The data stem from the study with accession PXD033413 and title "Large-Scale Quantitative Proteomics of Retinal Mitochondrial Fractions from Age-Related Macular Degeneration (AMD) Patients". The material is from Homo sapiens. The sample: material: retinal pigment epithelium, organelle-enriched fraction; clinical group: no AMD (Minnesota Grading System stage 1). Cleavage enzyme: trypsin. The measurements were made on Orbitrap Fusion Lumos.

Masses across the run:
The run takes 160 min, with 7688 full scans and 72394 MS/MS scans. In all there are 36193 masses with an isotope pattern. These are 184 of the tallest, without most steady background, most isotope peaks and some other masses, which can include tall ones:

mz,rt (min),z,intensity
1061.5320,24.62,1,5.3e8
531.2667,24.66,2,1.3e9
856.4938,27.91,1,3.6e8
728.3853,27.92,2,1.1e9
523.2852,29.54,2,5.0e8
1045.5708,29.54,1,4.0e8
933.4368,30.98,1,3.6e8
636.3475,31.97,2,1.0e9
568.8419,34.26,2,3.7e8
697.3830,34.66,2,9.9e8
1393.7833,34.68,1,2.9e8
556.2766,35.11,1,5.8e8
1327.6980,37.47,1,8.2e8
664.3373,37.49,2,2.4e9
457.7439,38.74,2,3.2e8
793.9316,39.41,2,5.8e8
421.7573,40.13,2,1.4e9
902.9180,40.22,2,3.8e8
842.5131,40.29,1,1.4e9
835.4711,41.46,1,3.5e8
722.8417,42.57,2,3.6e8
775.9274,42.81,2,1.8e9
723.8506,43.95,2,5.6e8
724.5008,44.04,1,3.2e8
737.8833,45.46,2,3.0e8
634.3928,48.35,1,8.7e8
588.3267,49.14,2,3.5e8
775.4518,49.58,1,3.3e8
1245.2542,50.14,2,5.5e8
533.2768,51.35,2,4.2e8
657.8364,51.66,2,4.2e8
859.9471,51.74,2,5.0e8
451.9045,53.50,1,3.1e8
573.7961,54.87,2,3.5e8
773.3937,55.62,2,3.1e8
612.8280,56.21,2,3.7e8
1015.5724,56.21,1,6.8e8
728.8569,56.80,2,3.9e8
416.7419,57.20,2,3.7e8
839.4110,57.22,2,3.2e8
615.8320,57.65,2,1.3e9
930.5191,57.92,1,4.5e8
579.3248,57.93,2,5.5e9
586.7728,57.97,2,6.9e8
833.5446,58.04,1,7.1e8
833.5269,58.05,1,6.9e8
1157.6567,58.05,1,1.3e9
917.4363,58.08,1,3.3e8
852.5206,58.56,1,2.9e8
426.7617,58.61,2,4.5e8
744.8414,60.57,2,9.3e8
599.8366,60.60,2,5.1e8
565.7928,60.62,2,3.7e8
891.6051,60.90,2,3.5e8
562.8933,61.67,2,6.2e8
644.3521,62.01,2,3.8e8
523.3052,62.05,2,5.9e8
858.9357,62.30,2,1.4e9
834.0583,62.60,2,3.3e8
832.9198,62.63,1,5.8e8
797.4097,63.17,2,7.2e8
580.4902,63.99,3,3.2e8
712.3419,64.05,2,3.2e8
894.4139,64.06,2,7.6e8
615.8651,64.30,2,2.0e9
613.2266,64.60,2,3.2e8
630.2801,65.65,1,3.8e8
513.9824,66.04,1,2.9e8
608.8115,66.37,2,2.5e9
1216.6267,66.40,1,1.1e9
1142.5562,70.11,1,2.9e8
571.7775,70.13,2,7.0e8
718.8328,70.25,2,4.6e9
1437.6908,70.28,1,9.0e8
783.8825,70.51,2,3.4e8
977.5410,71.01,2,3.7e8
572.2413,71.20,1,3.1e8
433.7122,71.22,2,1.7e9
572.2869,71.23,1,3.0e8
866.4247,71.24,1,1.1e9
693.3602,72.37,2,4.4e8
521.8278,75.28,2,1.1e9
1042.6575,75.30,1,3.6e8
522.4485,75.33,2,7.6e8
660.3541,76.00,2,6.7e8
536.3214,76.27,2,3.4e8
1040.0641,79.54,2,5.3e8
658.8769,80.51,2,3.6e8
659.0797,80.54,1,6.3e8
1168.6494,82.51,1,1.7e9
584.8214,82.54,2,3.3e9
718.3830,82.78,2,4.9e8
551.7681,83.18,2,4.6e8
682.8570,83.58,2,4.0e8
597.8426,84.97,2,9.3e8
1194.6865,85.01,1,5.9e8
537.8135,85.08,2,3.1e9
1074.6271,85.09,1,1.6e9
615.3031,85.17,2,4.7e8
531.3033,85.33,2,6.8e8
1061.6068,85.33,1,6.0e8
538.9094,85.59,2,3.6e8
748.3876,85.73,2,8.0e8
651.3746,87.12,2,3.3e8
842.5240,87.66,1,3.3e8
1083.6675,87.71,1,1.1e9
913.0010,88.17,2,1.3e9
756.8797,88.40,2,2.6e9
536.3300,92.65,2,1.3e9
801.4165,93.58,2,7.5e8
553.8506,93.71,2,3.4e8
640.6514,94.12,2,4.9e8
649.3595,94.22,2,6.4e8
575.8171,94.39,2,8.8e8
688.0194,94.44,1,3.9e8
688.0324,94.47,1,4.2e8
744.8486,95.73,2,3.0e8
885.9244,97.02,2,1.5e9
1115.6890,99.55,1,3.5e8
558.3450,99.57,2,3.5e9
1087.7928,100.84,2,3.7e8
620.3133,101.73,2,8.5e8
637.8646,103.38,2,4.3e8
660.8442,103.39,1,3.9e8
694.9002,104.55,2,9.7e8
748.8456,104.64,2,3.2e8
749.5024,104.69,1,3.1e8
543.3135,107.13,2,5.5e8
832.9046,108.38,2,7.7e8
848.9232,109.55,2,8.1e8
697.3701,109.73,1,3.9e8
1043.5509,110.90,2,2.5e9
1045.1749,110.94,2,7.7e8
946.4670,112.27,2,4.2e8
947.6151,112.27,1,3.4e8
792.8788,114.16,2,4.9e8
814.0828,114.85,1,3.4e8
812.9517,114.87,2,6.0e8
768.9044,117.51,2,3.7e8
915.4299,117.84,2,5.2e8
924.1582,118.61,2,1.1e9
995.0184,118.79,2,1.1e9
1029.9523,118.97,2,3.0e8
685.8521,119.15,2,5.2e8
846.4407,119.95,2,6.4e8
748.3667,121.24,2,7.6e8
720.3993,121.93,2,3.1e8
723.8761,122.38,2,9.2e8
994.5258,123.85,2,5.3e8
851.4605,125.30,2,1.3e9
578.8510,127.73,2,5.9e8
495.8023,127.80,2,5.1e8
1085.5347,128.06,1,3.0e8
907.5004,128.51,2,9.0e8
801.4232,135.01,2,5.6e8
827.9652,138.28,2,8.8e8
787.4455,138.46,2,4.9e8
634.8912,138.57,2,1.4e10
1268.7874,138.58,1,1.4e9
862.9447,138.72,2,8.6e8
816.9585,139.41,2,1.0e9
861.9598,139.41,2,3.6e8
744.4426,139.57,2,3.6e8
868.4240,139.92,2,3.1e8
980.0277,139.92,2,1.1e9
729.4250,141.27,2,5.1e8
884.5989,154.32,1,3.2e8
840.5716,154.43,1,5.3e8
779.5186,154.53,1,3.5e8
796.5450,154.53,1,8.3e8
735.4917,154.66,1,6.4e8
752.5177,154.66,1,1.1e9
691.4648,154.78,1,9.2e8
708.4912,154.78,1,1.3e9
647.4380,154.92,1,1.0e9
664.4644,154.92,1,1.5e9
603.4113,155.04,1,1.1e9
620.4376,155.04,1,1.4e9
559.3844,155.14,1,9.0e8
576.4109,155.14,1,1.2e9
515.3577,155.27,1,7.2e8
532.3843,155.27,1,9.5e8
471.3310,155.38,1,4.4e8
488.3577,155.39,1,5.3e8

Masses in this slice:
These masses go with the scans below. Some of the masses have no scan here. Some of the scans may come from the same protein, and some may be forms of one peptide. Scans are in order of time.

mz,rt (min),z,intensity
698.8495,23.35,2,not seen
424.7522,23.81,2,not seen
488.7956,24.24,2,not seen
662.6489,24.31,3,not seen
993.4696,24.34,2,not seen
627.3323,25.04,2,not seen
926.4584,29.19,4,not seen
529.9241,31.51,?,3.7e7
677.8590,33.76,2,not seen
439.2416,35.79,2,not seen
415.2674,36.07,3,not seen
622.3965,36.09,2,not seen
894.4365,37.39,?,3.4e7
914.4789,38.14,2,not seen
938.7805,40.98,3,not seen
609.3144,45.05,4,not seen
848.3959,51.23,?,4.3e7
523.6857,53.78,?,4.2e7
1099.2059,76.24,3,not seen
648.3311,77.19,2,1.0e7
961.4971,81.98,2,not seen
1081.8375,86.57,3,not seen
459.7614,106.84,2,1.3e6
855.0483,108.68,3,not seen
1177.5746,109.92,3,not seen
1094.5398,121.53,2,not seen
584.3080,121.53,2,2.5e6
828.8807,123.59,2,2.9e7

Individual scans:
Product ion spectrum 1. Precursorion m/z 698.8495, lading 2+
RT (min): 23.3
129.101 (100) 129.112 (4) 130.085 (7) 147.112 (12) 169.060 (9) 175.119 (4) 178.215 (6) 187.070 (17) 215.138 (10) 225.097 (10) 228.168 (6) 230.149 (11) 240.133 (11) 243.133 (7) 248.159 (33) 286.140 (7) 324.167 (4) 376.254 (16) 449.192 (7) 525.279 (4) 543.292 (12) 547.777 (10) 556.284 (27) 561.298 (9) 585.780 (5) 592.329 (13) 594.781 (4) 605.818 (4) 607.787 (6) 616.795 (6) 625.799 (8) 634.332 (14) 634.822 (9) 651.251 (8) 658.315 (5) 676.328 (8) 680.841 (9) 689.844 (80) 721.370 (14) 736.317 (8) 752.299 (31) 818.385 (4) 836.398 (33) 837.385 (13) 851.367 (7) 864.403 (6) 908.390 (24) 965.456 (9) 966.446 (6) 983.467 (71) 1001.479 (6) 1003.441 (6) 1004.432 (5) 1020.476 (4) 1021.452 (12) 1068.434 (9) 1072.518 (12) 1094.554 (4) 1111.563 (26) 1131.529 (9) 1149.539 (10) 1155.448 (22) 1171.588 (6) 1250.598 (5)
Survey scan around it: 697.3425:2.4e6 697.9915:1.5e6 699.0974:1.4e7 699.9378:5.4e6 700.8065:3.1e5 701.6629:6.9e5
Fragment annotation:
* 147.11 = y1 +K
* 248.16 = y2 +T
* 376.25 = y3 +K
* 592.33 = y5 +SE
* 721.37 = y6 +E
* 836.40 = y7 +D
* 983.47 = y8 +F
* 1111.56 = y9 +K
* 556.28 = y9(2+)
* 605.82 = y10(2+) +V
* 634.33 = y11(2+) +G
* 187.07 = b2 +EG
* 286.14 = b3 +V
* 561.30 = b5 +KF
* 676.33 = b6 +D
* 1021.45 = b9 +ESE
* 1149.54 = b10 +K
* 1250.60 = b11 +T
* 625.80 = b11(2+)
* 129.10 = y1-H2O
* 130.09 = y1-NH3
* 230.15 = y2-H2O
* 818.39 = y7-H2O
* 965.46 = y8-H2O
* 966.45 = y8-NH3
* 547.78 = y9-NH3(2+)
* 169.06 = b2-H2O
* 543.29 = b5-H2O
* 658.32 = b6-H2O
* 1003.44 = b9-H2O
* 1004.43 = b9-NH3
* 1131.53 = b10-H2O
* 616.80 = b11-H2O(2+)
* 689.84 = p-H2O(2+)
* 228.17 = int VK
Match: EGVKFDESEKTK [almost certain, 99%]

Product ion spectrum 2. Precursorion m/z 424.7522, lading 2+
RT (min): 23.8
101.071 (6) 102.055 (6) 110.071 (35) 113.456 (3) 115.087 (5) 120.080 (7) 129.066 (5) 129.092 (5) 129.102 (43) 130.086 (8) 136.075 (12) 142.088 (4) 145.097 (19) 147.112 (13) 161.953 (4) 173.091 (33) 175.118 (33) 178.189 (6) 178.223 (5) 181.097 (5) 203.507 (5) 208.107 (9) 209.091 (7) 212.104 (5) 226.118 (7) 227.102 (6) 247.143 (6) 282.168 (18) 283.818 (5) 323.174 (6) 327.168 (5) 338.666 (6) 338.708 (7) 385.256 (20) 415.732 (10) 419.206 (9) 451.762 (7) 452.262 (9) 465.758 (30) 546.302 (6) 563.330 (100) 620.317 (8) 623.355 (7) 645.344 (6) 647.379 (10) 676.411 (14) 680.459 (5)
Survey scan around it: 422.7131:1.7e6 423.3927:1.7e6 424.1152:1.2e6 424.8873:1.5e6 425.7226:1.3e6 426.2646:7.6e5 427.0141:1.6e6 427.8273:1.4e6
Fragment annotation:
* 175.12 = y1 +R
* 563.33 = y4 +PYK
* 282.17 = y4(2+)
* 676.41 = y5 +I
* 338.71 = y5(2+)
* 173.09 = b2 +TA
* 145.10 = a2
* 136.08 = imm(Y)
Match: TAIPYKR [highly likely, 95%]

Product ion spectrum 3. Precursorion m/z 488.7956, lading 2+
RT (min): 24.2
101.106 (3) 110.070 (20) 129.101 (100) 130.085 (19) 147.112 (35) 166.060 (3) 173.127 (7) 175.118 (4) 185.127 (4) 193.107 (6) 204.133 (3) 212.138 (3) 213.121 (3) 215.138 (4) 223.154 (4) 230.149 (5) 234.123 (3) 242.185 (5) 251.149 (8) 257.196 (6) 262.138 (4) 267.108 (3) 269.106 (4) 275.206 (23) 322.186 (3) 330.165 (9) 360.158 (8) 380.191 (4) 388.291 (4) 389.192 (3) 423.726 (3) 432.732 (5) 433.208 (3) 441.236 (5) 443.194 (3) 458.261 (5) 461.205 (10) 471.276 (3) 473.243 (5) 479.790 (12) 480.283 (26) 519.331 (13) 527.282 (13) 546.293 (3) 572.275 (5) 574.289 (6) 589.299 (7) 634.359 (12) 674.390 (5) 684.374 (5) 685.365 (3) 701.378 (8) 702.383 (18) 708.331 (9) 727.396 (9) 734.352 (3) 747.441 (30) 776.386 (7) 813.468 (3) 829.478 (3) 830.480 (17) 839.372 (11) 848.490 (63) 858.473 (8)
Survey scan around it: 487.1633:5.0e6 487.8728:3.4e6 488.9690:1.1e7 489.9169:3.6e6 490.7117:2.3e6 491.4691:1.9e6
Fragment annotation:
* 147.11 = y1 +K
* 275.21 = y2 +K
* 388.29 = y3 +I
* 519.33 = y4 +M
* 634.36 = y5 +D
* 747.44 = y6 +L
* 848.49 = y7 +T
* 230.15 = b2 +KT
* 458.26 = b4 +LD
* 589.30 = b5 +M
* 702.38 = b6 +I
* 830.48 = b7 +K
* 129.10 = y1-H2O
* 130.09 = y1-NH3
* 257.20 = y2-H2O
* 212.14 = b2-H2O
* 213.12 = b2-NH3
* 441.24 = b4-NH3
* 572.28 = b5-NH3
* 684.37 = b6-H2O
* 685.37 = b6-NH3
* 101.11 = a1
* 674.39 = a6
* 479.79 = p-H2O(2+)
* 480.28 = p-NH3(2+)
* 215.14 = int TL
* 242.19 = int IK
* 330.17 = int TLD
* 360.16 = int LDM
* 461.21 = int TLDM
* 473.24 = int LDMI
Match: KTLDMIKK [almost certain, 99%]

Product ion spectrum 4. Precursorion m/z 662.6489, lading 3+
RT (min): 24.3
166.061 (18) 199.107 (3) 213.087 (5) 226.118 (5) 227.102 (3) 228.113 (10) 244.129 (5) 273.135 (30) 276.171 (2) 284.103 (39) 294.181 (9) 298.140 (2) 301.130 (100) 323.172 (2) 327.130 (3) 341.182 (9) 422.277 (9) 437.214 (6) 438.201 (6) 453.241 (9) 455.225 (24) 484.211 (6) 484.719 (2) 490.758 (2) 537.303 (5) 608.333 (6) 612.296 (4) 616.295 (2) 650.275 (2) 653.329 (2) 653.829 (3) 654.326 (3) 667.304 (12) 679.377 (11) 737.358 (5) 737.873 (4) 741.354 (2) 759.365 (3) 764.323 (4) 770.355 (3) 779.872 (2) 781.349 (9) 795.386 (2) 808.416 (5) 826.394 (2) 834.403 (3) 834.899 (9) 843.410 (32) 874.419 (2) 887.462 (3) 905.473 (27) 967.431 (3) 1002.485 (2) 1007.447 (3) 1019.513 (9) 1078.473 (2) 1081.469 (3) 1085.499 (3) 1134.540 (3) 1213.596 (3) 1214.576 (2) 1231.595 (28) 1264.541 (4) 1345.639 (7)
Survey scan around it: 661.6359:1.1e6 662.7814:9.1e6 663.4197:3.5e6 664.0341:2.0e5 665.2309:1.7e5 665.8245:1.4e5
Fragment annotation:
* 294.18 = y2 +FK
* 422.28 = y3 +K
* 537.30 = y4 +D
* 608.33 = y5 +A
* 679.38 = y6 +A
* 808.42 = y7 +E
* 905.47 = y8 +P
* 453.24 = y8(2+)
* 1019.51 = y9 +N
* 1134.54 = y10 +D
* 1231.60 = y11 +P
* 616.30 = y11(2+)
* 1345.64 = y12 +N
* 843.41 = y15(2+) +PDK
* 301.13 = b2 +YH
* 967.43 = b8
* 484.21 = b8(2+)
* 1081.47 = b9 +N
* 276.17 = y2-H2O
* 887.46 = y8-H2O
* 1002.49 = y9-NH3
* 1213.60 = y11-H2O
* 1214.58 = y11-NH3
* 834.90 = y15-NH3(2+)
* 273.14 = a2
* 199.11 = int PE-CO
* 213.09 = int PD
* 227.10 = int PE
* 244.13 = int DK
* 298.14 = int PEA
* 327.13 = int NPD
* 341.18 = int PDK
* 455.23 = int PDKN
* 612.30 = int PEAADK
* 667.30 = int PDKNPD
Match: YHPDKNPDNPEAADKFK [almost certain, 99%]

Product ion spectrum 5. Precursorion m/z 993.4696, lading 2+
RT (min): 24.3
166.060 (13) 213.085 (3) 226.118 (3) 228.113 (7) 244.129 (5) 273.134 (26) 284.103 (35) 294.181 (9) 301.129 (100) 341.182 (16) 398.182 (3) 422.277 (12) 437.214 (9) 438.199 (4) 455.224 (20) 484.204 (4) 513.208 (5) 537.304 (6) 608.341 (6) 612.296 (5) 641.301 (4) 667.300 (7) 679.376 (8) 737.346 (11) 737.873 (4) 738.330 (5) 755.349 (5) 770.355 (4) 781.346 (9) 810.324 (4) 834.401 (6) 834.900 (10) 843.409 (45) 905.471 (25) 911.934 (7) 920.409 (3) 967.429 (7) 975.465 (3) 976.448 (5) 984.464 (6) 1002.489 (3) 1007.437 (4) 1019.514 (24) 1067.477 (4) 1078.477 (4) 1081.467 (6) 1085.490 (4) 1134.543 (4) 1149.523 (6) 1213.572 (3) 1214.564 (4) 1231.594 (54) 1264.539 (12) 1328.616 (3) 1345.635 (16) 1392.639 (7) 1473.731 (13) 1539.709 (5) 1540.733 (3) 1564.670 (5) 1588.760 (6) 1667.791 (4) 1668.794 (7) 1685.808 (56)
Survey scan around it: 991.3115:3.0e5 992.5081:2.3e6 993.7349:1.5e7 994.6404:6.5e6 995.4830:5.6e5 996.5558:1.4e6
Same neutral mass as scan 4, at another charge and at about the same time. The peaks in common include scan 4's y5, y6, y8, y9, y10, y11, y12 and y15(2+).
Fragment annotation:
* 294.18 = y2 +FK
* 422.28 = y3 +K
* 537.30 = y4 +D
* 608.34 = y5 +A
* 679.38 = y6 +A
* 905.47 = y8 +PE
* 1019.51 = y9 +N
* 1134.54 = y10 +D
* 1231.59 = y11 +P
* 1345.64 = y12 +N
* 1473.73 = y13 +K
* 1588.76 = y14 +D
* 1685.81 = y15 +P
* 843.41 = y15(2+)
* 911.93 = y16(2+) +H
* 301.13 = b2 +YH
* 398.18 = b3 +P
* 513.21 = b4 +D
* 641.30 = b5 +K
* 755.35 = b6 +N
* 967.43 = b8 +PD
* 1081.47 = b9 +N
* 1564.67 = b14
* 920.41 = b16(2+) +KF
* 1002.49 = y9-NH3
* 1213.57 = y11-H2O
* 1214.56 = y11-NH3
* 1328.62 = y12-NH3
* 1667.79 = y15-H2O
* 1668.79 = y15-NH3
* 834.90 = y15-NH3(2+)
* 273.13 = a2
* 984.46 = p-H2O(2+)
* 213.09 = int PD
* 244.13 = int DK
* 341.18 = int PDK
* 455.22 = int PDKN
* 484.20 = int PEAAD
* 612.30 = int PEAADK
* 667.30 = int PDKNPD
Match: YHPDKNPDNPEAADKFK [almost certain, 99%]

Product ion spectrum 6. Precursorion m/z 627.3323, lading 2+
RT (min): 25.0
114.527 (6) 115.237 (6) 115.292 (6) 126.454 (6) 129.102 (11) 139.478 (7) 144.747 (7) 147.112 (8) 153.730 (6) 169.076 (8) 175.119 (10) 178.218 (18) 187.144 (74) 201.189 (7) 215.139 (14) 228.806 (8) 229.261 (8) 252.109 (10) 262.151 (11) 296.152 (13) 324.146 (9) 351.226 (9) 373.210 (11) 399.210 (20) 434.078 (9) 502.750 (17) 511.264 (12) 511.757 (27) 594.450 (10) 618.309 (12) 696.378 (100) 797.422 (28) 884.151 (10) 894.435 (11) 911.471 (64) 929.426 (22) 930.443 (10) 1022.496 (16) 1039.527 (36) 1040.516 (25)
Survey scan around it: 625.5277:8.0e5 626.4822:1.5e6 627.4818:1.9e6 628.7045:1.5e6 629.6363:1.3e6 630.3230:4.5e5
Fragment annotation:
* 175.12 = y1 +R
* 262.15 = y2 +S
* 399.21 = y3 +H
* 696.38 = y6 +PSL
* 797.42 = y7 +T
* 911.47 = y8 +N
* 1039.53 = y9 +Q
* 215.14 = b2 +TL
* 894.44 = y8-NH3
* 1022.50 = y9-NH3
* 511.26 = y9-H2O(2+)
* 511.76 = y9-NH3(2+)
* 187.14 = a2
Match: TLQNTPSLHSR [almost certain, 99%]

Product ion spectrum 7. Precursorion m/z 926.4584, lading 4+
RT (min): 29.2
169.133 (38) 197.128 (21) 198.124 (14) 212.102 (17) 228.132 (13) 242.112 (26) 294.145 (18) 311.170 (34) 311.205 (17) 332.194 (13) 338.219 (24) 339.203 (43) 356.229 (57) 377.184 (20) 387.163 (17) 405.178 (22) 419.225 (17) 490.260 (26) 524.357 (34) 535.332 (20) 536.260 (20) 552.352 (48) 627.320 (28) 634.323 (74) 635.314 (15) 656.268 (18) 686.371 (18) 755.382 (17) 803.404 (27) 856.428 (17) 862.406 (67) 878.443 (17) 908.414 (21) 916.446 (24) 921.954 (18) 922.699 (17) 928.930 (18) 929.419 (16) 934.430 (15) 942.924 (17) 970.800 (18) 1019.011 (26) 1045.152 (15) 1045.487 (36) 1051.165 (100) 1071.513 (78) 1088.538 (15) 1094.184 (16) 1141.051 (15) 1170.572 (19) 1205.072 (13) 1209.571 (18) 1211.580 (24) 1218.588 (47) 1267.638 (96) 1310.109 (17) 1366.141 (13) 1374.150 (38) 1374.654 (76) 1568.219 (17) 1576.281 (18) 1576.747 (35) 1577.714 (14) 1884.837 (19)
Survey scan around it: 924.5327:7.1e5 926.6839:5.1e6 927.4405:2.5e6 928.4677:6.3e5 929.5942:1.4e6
Fragment annotation: no ion series assigned
Match: no reliable match

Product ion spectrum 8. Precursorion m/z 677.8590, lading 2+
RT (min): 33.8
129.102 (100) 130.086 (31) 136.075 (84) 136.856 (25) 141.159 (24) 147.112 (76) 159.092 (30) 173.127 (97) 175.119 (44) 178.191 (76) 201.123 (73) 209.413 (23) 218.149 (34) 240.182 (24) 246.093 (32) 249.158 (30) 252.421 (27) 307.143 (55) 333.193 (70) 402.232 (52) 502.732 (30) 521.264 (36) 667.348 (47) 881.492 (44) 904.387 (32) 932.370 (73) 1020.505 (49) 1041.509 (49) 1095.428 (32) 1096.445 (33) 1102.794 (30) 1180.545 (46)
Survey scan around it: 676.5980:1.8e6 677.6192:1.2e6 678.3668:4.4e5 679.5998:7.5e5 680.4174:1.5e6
Fragment annotation:
* 147.11 = y1 +K
* 218.15 = y2 +A
* 402.23 = y4 +PS
* 667.35 = y6 +HQ
* 881.49 = y8 +TI
* 1041.51 = y9 +C[+57.0215]
* 521.26 = y9(2+)
* 201.12 = b2 +SI
* 129.10 = y1-H2O
* 130.09 = y1-NH3
* 173.13 = a2
Match: SIIC[+57.0215]TIHQPSAK [almost certain, 99%]

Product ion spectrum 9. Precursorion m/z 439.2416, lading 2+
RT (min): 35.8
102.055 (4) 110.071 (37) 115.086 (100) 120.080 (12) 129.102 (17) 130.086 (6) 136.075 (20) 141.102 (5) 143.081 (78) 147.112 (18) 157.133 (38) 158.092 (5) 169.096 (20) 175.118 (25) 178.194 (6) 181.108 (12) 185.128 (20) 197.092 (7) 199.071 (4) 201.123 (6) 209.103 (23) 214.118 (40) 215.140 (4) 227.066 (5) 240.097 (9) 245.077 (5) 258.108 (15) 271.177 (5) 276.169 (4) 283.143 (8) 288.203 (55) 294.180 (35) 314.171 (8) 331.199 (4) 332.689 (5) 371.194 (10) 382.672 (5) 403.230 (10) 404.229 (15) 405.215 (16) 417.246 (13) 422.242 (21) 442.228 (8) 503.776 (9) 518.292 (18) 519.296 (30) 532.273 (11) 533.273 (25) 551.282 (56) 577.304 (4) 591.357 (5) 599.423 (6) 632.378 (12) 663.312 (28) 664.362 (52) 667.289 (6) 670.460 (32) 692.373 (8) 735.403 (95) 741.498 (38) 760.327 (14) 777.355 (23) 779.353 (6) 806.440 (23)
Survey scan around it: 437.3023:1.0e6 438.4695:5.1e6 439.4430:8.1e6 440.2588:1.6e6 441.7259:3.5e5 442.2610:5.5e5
Fragment annotation:
* 147.11 = y1 +K
* 294.18 = y2 +F
* 422.24 = y3 +Q
* 551.28 = y4 +E
* 664.36 = y5 +L
* 332.69 = y5(2+)
* 735.40 = y6 +A
* 806.44 = y7 +A
* 143.08 = b2 +AA
* 214.12 = b3 +A
* 129.10 = y1-H2O
* 130.09 = y1-NH3
* 276.17 = y2-H2O
* 404.23 = y3-H2O
* 405.22 = y3-NH3
* 533.27 = y4-H2O
* 115.09 = a2
* 157.13 = int AL-CO
* 185.13 = int AL
* 240.10 = int EQ-H2O
* 258.11 = int EQ
* 314.17 = int ALE
* 371.19 = int LEQ
* 442.23 = int ALEQ
* 102.06 = imm(E)
* 120.08 = imm(F)
Match: AAALEQFK [almost certain, 99%]

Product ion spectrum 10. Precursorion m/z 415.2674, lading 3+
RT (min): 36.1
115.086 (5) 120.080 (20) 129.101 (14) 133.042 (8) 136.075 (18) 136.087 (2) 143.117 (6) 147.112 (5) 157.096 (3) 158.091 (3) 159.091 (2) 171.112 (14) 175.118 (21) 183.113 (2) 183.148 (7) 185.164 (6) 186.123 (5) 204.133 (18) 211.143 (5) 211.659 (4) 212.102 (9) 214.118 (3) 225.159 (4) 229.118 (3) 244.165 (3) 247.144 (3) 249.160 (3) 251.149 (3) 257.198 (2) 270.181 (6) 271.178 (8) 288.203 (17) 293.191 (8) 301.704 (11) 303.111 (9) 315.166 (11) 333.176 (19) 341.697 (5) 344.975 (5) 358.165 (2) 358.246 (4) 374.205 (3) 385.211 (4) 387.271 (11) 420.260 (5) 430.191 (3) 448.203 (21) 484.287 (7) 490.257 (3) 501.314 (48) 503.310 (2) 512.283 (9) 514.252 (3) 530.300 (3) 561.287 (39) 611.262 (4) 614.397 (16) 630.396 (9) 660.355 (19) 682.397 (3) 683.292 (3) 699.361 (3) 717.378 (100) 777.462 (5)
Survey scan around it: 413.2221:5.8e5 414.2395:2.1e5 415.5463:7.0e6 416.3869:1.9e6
Fragment annotation:
* 175.12 = y1 +R
* 288.20 = y2 +I
* 387.27 = y3 +V
* 501.31 = y4 +N
* 614.40 = y5 +I
* 777.46 = y6 +Y
* 257.20 = b2 +KK
* 129.10 = b2(2+)
* 630.40 = b5 +PIY
* 158.09 = y1-NH3
* 271.18 = y2-NH3
* 484.29 = y4-NH3
* 420.26 = b7-H2O(2+)
* 374.21 = int PIY
* 136.08 = imm(Y)
Match: KKPIYINVIR [almost certain, 99%]

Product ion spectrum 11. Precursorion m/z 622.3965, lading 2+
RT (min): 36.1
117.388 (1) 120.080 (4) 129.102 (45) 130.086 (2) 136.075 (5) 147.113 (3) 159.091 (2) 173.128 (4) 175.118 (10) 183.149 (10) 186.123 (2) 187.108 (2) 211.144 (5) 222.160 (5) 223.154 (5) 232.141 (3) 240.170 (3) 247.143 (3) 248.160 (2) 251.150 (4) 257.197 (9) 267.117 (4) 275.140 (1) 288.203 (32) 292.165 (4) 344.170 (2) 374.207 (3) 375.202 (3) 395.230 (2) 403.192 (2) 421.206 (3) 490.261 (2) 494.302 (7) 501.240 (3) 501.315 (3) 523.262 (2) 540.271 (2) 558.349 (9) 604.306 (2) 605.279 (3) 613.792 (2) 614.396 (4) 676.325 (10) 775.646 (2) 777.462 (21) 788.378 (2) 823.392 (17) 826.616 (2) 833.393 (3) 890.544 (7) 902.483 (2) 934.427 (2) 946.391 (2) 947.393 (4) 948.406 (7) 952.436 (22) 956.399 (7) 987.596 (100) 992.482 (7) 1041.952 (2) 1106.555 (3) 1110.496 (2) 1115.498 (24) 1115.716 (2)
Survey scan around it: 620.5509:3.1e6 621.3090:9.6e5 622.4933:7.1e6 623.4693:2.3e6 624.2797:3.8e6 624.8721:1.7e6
The same neutral mass as scan 10, in a different charge state and at about the same time. Recurring here: scan 10's b2, y1, y2, y4, y5 and y6.
Fragment annotation:
* 175.12 = y1 +R
* 288.20 = y2 +I
* 501.32 = y4 +NV
* 614.40 = y5 +I
* 777.46 = y6 +Y
* 890.54 = y7 +I
* 987.60 = y8 +P
* 494.30 = y8(2+)
* 558.35 = y9(2+) +K
* 257.20 = b2 +KK
* 240.17 = b2-NH3
* 183.15 = int PI-CO
* 211.14 = int PI
* 374.21 = int PIY
* 136.08 = imm(Y)
Match: KKPIYINVIR [almost certain, 99%]
Likely also present: KYEFGESDLR/2 at m/z 622.30, with b2 292.17, b3 421.21, y4 490.26, y6 676.33, y7 823.39, y8 952.44, b8 956.40, y9 1115.50

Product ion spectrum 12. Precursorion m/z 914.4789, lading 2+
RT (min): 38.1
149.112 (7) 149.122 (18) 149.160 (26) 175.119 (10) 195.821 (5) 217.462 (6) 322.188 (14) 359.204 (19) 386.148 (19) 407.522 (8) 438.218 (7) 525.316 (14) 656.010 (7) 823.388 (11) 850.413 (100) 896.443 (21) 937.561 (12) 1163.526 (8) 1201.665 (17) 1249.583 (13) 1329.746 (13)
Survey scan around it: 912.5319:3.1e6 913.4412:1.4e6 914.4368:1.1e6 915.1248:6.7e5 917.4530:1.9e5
Fragment annotation:
* 175.12 = y1 +R
* 525.32 = y5
* 937.56 = y9
* 1201.67 = y11 +YT
* 1329.75 = y12 +Q
* 386.15 = b3 +C[+57.0215]PQ
Match: C[+57.0215]PQLQYTGVQKPGPVR [highly likely, 90%]

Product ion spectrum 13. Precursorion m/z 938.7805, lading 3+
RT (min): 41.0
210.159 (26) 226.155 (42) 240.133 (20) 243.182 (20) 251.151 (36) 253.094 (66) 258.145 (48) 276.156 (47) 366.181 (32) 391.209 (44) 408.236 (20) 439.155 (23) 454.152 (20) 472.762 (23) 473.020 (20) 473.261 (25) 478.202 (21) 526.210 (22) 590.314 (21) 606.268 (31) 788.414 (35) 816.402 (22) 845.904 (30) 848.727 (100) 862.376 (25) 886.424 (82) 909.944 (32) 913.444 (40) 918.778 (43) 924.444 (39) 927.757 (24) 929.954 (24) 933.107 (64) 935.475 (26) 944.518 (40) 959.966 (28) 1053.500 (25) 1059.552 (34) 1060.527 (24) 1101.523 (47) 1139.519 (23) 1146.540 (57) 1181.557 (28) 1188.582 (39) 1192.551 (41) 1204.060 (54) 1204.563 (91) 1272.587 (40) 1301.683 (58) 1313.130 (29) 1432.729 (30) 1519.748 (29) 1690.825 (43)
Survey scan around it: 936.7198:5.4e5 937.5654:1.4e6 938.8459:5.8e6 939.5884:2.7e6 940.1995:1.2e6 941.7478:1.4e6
Fragment annotation:
* 276.16 = y2 +EK
* 590.31 = y5 +SNL
* 788.41 = y7 +PT
* 944.52 = y8 +R
* 472.76 = y8(2+)
* 1059.55 = y9 +D
* 1188.58 = y10 +E
* 1301.68 = y11 +L
* 1432.73 = y12 +M
* 1519.75 = y13 +S
* 1690.83 = y15 +GN
* 845.90 = y15(2+)
* 909.94 = y16(2+) +Q
* 1053.50 = y19(2+) +STV
* 1146.54 = y21(2+) +GE
* 1204.06 = y22(2+) +D
* 1272.59 = y23(2+) +H
* 848.73 = y23(3+)
* 886.42 = y24(3+) +L
* 408.24 = b3 +R[+0.9840]LH
* 1181.56 = b11
* 258.15 = y2-H2O
* 391.21 = b3-NH3
* 1204.56 = b22-H2O(2+)
* 243.18 = a2
* 933.11 = p-NH3(3+)
* 251.15 = int LH
* 253.09 = int HD
* 366.18 = int LHD
* 439.16 = int HDGE
* 473.26 = y8(2+)+i
Match: R[+0.9840]LHDGESTVQGNSMLEDRPTSNLEK [almost certain, 99%]

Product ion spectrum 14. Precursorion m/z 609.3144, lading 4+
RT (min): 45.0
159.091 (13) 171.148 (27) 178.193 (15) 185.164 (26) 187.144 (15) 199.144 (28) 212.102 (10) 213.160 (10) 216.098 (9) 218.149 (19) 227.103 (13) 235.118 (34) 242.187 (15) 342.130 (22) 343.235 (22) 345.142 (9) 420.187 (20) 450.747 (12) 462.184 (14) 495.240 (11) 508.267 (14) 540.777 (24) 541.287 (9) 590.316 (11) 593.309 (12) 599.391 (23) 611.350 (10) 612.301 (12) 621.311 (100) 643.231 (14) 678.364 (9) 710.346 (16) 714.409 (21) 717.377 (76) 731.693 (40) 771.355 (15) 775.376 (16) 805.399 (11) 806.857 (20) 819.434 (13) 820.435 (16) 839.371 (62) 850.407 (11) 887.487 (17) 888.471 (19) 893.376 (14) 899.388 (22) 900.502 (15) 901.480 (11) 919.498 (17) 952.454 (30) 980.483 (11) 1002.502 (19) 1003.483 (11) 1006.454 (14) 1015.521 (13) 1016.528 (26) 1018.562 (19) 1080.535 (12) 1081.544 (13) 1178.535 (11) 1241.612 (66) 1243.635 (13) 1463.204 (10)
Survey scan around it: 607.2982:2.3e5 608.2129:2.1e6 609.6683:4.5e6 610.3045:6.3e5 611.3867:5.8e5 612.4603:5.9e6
Fragment annotation:
* 343.24 = y3 +PVK
* 599.39 = y5 +KQ
* 714.41 = y6 +D
* 900.50 = y7 +W
* 450.75 = y7(2+)
* 1015.52 = y8 +D
* 508.27 = y8(2+)
* 1241.61 = y10 +PE
* 621.31 = y10(2+)
* 731.69 = y18(3+)
* 242.19 = b2 +IK
* 1080.54 = b9
* 540.78 = b9(2+)
* 612.30 = y10-H2O(2+)
* 342.13 = int PED
* 345.14 = int SQE
* 495.24 = int PHLM[+15.9949]
* 643.23 = int PEDWD
* 159.09 = imm(W)
* 1081.54 = b9+i
Match: IKPHLM[+15.9949]SQELPEDWDKQPVK [highly likely, 90%]

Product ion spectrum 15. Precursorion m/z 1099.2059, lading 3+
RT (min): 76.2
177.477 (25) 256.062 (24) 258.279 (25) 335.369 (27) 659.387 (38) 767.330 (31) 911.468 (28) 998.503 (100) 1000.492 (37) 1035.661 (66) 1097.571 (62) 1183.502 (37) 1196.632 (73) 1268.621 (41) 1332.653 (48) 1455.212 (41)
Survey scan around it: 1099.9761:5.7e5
Fragment annotation:
* 659.39 = y5
* 911.47 = y7 +HD
* 998.50 = y8 +S
* 1097.57 = y9 +V
* 1196.63 = y10 +V
* 1332.65 = y22(2+)
Match: IGTDMLELDC[+57.0215]HITKDEQVVVSHDENLKR picked at isotope +1 [about even, 60%]

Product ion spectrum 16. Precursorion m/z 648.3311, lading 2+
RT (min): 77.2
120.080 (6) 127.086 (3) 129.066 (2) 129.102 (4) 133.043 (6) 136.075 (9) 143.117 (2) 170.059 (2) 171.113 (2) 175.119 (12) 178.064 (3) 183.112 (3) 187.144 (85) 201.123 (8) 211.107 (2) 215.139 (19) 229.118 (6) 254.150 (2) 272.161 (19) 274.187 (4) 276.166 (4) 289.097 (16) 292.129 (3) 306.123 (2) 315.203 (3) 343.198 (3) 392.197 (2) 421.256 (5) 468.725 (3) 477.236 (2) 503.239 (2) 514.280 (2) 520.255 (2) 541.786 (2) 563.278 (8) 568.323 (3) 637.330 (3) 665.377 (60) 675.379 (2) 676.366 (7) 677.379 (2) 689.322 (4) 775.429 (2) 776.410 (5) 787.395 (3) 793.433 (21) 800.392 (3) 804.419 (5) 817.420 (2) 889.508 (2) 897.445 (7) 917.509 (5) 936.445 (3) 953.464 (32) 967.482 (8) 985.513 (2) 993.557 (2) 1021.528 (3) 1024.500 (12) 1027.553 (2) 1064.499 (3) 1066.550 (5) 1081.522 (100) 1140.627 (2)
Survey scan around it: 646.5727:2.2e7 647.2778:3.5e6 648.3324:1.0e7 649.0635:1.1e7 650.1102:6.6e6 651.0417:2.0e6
Fragment annotation:
* 175.12 = y1 +R
* 274.19 = y2 +V
* 421.26 = y3 +F
* 568.32 = y4 +F
* 665.38 = y5 +P
* 793.43 = y6 +Q
* 953.46 = y7 +C[+57.0215]
* 477.24 = y7(2+)
* 1024.50 = y8 +A
* 1081.52 = y9 +G
* 215.14 = b2 +TL
* 272.16 = b3 +G
* 343.20 = b4 +A
* 776.41 = y6-NH3
* 936.45 = y7-NH3
* 468.73 = y7-NH3(2+)
* 1064.50 = y9-NH3
* 254.15 = b3-H2O
* 187.14 = a2
* 315.20 = a4
* 129.07 = int GA
* 143.12 = int LG-CO
* 171.11 = int LG
* 289.10 = int C[+57.0215]Q
* 392.20 = int PFF
* 520.26 = int QPFF
* 120.08 = imm(F)
* 133.04 = imm(C(cam))
Match: TLGAC[+57.0215]QPFFVR [almost certain, 99%]

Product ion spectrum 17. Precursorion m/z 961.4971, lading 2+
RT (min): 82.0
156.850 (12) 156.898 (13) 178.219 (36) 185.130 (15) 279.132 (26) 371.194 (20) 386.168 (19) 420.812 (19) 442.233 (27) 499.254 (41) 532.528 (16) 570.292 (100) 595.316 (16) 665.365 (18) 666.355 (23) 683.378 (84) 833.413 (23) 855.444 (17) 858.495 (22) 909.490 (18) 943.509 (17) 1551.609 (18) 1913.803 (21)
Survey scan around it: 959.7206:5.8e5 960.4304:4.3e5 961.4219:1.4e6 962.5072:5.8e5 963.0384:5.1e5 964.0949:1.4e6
Fragment annotation:
* 185.13 = b2 +IA
* 371.19 = b4 +EG
* 442.23 = b5 +A
* 570.29 = b6 +Q
* 386.17 = int EGAQ
Match: IAEGAQQGDPLSRYIFR picked at isotope +1 [about even, 40%]

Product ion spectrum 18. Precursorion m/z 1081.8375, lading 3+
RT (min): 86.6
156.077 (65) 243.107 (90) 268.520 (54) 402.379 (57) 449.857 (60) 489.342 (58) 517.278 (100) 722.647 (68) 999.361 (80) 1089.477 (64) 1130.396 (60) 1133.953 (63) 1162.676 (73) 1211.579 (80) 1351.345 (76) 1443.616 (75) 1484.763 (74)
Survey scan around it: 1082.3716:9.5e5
Fragment annotation:
* 489.34 = y4
* 1162.68 = y10
* 243.11 = b2 +NQ
* 999.36 = b9
* 1130.40 = b10 +M
* 1443.62 = b13 +ISI
* 1133.95 = b20(2+)
Match: NQC[+57.0215]TDHGADMISIHNEEENAFILDTLKK [highly likely, 90%]

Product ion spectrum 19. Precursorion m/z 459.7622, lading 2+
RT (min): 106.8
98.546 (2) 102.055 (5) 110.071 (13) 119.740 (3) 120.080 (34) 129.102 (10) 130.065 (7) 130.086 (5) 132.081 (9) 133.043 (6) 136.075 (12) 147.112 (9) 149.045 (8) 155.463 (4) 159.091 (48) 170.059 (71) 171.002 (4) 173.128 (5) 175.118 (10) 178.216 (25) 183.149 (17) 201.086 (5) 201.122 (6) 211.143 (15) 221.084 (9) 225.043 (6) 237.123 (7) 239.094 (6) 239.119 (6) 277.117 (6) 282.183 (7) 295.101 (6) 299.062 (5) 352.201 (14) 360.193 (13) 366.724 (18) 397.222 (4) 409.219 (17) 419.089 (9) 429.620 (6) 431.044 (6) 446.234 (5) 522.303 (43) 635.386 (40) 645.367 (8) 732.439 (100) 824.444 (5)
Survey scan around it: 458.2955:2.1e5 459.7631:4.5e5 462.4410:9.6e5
Fragment annotation:
* 175.12 = y1 +R
* 409.22 = y3 +FS
* 522.30 = y4 +L
* 635.39 = y5 +L
* 732.44 = y6 +P
* 366.72 = y6(2+)
* 397.22 = b3 +WPL
* 183.15 = int PL-CO
* 211.14 = int PL
* 120.08 = imm(F)
* 159.09 = imm(W)
Match: WPLLFSR [almost certain, 99%]

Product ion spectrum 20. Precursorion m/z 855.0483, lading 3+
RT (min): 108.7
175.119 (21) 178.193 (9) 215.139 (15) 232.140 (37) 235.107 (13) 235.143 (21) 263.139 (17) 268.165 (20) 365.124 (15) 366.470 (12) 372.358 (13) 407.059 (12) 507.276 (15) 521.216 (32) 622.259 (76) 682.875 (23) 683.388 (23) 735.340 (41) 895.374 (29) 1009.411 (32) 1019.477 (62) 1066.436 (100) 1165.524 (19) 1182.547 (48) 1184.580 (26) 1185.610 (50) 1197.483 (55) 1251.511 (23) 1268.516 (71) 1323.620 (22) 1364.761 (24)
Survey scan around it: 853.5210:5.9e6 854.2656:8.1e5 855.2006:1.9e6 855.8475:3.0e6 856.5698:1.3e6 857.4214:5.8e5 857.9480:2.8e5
Fragment annotation:
* 175.12 = y1 +R
* 232.14 = y2 +G
* 521.22 = y4 +C[+57.0215]E
* 622.26 = y5 +T
* 735.34 = y6 +I
* 895.37 = y7 +C[+57.0215]
* 1009.41 = y8 +N
* 1066.44 = y9 +G
* 1197.48 = y10 +M
* 1268.52 = y11 +A
* 1019.48 = b10
* 1182.55 = b11 +Y
* 1251.51 = y11-NH3
* 1165.52 = b11-NH3
* 215.14 = int IT
Match: LGLGQASDYNYLAMGNC[+57.0215]ITC[+57.0215]EGR [almost certain, 99%]

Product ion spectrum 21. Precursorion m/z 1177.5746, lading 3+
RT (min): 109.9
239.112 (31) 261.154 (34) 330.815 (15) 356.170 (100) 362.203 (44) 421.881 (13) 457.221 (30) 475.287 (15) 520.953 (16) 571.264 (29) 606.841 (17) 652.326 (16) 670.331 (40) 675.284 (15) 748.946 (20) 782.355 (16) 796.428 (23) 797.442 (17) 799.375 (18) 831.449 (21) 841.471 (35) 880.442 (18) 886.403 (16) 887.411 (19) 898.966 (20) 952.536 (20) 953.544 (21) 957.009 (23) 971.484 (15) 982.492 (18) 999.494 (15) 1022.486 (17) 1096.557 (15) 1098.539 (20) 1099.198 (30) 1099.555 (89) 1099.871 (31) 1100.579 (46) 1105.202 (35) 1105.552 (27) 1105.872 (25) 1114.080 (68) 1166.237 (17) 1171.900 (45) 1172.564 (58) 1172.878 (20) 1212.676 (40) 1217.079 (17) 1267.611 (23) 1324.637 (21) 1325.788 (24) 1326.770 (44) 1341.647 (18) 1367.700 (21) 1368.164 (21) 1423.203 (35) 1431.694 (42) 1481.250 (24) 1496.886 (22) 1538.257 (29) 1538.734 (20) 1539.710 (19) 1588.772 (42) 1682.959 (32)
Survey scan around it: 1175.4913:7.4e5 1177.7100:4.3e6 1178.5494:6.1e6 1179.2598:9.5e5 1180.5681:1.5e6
Fragment annotation:
* 261.15 = y2 +NK
* 362.20 = y3 +T
* 475.29 = y4 +L
* 796.43 = y7 +PSH
* 952.54 = y8 +R
* 1212.68 = y10 +LF
* 606.84 = y10(2+)
* 1325.79 = y11 +I
* 841.47 = y15(2+)
* 1217.08 = y21(2+)
* 356.17 = b3 +FAH
* 457.22 = b4 +T
* 571.26 = b5 +N
* 670.33 = b6 +V
* 799.38 = b7 +E
* 886.40 = b8 +S
* 999.49 = b9 +L
* 1098.54 = b10 +V
* 1341.65 = b12 +NE
* 1368.16 = b24(2+)
* 652.33 = b6-H2O
* 782.36 = b7-NH3
* 1324.64 = b12-NH3
* 1171.90 = p-NH3(3+)
* 953.54 = y8+i
Match: FAHTNVESLVNEYDDN[+0.9840]GEGIILFRPSHLTNK [highly likely, 90%]

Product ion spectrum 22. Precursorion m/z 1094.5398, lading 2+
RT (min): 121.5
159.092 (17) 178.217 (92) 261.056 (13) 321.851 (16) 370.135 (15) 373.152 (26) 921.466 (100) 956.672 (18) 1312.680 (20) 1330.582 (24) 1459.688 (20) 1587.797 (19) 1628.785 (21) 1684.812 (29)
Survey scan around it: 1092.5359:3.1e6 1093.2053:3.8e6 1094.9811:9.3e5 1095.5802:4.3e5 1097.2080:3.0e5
Fragment annotation:
* 921.47 = y8
* 1587.80 = y13
* 1684.81 = y14 +P
* 373.15 = b4-NH3
Match: QFGGLPEFYNIPQGYTVEK picked at isotope +1 [about even, 60%]

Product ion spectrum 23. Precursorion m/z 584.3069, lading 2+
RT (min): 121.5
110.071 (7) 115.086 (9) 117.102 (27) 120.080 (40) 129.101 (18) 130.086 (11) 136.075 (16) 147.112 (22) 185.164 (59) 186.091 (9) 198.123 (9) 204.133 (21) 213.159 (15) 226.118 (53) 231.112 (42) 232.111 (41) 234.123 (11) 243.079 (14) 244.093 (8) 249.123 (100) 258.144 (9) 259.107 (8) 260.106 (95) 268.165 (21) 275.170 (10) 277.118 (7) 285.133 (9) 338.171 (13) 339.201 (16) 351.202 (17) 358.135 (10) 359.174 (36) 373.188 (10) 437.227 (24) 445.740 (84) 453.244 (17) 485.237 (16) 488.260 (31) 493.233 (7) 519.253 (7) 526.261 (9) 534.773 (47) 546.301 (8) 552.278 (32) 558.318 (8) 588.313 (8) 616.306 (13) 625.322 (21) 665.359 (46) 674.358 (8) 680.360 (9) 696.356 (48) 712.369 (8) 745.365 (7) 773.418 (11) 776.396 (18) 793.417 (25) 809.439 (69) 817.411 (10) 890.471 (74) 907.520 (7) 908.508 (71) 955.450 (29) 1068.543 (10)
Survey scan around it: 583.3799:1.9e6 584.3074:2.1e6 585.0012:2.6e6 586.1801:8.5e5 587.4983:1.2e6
Fragment annotation:
* 147.11 = y1 +K
* 204.13 = y2 +G
* 351.20 = y3 +F
* 488.26 = y4 +H
* 625.32 = y5 +H
* 696.36 = y6 +A
* 809.44 = y7 +L
* 908.51 = y8 +V
* 1068.54 = y9 +C[+57.0215]
* 534.77 = y9(2+)
* 260.11 = b2 +VC[+57.0215]
* 359.17 = b3 +V
* 680.36 = b6 +LAH
* 817.41 = b7 +H
* 129.10 = y1-H2O
* 130.09 = y1-NH3
* 526.26 = y9-NH3(2+)
* 232.11 = a2
* 373.19 = int C[+57.0215]VL
* 493.23 = int AHHF
* 110.07 = imm(H)
* 120.08 = imm(F)
Match: VC[+57.0215]VLAHHFGK [almost certain, 99%]

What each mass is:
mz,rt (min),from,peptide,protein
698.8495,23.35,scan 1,EGVKFDESEKTK,HSP90B1
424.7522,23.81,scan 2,TAIPYKR,CD302 (or a close relative)
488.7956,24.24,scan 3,KTLDMIKK,HSP90B1 (or a close relative)
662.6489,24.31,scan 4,YHPDKNPDNPEAADKFK,DNAJC5
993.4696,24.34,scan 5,YHPDKNPDNPEAADKFK,DNAJC5
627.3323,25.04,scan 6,TLQNTPSLHSR,PEX16
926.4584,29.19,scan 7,unassigned,-
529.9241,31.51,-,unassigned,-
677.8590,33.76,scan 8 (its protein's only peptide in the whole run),SIIC[+57.0215]TIHQPSAK,ABCG1 (rests on one peptide)
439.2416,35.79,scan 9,AAALEQFK,NNT
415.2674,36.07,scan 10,KKPIYINVIR,HS2ST1
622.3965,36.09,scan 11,KKPIYINVIR,HS2ST1
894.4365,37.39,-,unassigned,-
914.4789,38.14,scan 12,C[+57.0215]PQLQYTGVQKPGPVR,LTBP3
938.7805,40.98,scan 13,R[+0.9840]LHDGESTVQGNSMLEDRPTSNLEK,MYO7A
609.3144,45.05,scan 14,IKPHLM[+15.9949]SQELPEDWDKQPVK,P4HB
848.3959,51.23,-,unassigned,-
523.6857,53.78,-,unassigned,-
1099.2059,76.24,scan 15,IGTDMLELDC[+57.0215]HITKDEQVVVSHDENLKR picked at isotope +1 (uncertain),"GDPD1, if the peptide is right"
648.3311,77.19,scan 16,TLGAC[+57.0215]QPFFVR,MYO7A
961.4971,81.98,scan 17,IAEGAQQGDPLSRYIFR picked at isotope +1 (only a guess),"NAGK, if the peptide is right"
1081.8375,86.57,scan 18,NQC[+57.0215]TDHGADMISIHNEEENAFILDTLKK,CD302 (or a close relative)
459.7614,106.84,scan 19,WPLLFSR,MYO7A (or a close relative)
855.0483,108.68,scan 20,LGLGQASDYNYLAMGNC[+57.0215]ITC[+57.0215]EGR,MYO7A
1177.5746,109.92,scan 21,FAHTNVESLVNEYDDN[+0.9840]GEGIILFRPSHLTNK,PDIA3
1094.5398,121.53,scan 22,QFGGLPEFYNIPQGYTVEK picked at isotope +1 (uncertain),"EDEM2, if the peptide is right"
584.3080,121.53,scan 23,VC[+57.0215]VLAHHFGK,HBB (or a close relative)
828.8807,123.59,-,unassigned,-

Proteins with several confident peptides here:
- Scans 1 and 3: 2 peptides of Endoplasmin (HSP90B1, P14625). These scans cover residues 467-474 and 594-605 of its 803 residues. 1 of the peptides could also come from a close relative.
- Scans 2 and 18: 2 peptides of CD302 antigen (CD302, Q8IX05). These scans cover residues 54-81 and 155-161 of its 232 residues. Each could also come from a close relative.
- Scans 13, 16, 19 and 20: 4 peptides of Unconventional myosin-VIIa (MYO7A, Q13402). These scans cover residues 270-292, 624-634, 1129-1153 and 1466-1472 of its 2215 residues. 1 of the peptides could also come from a close relative.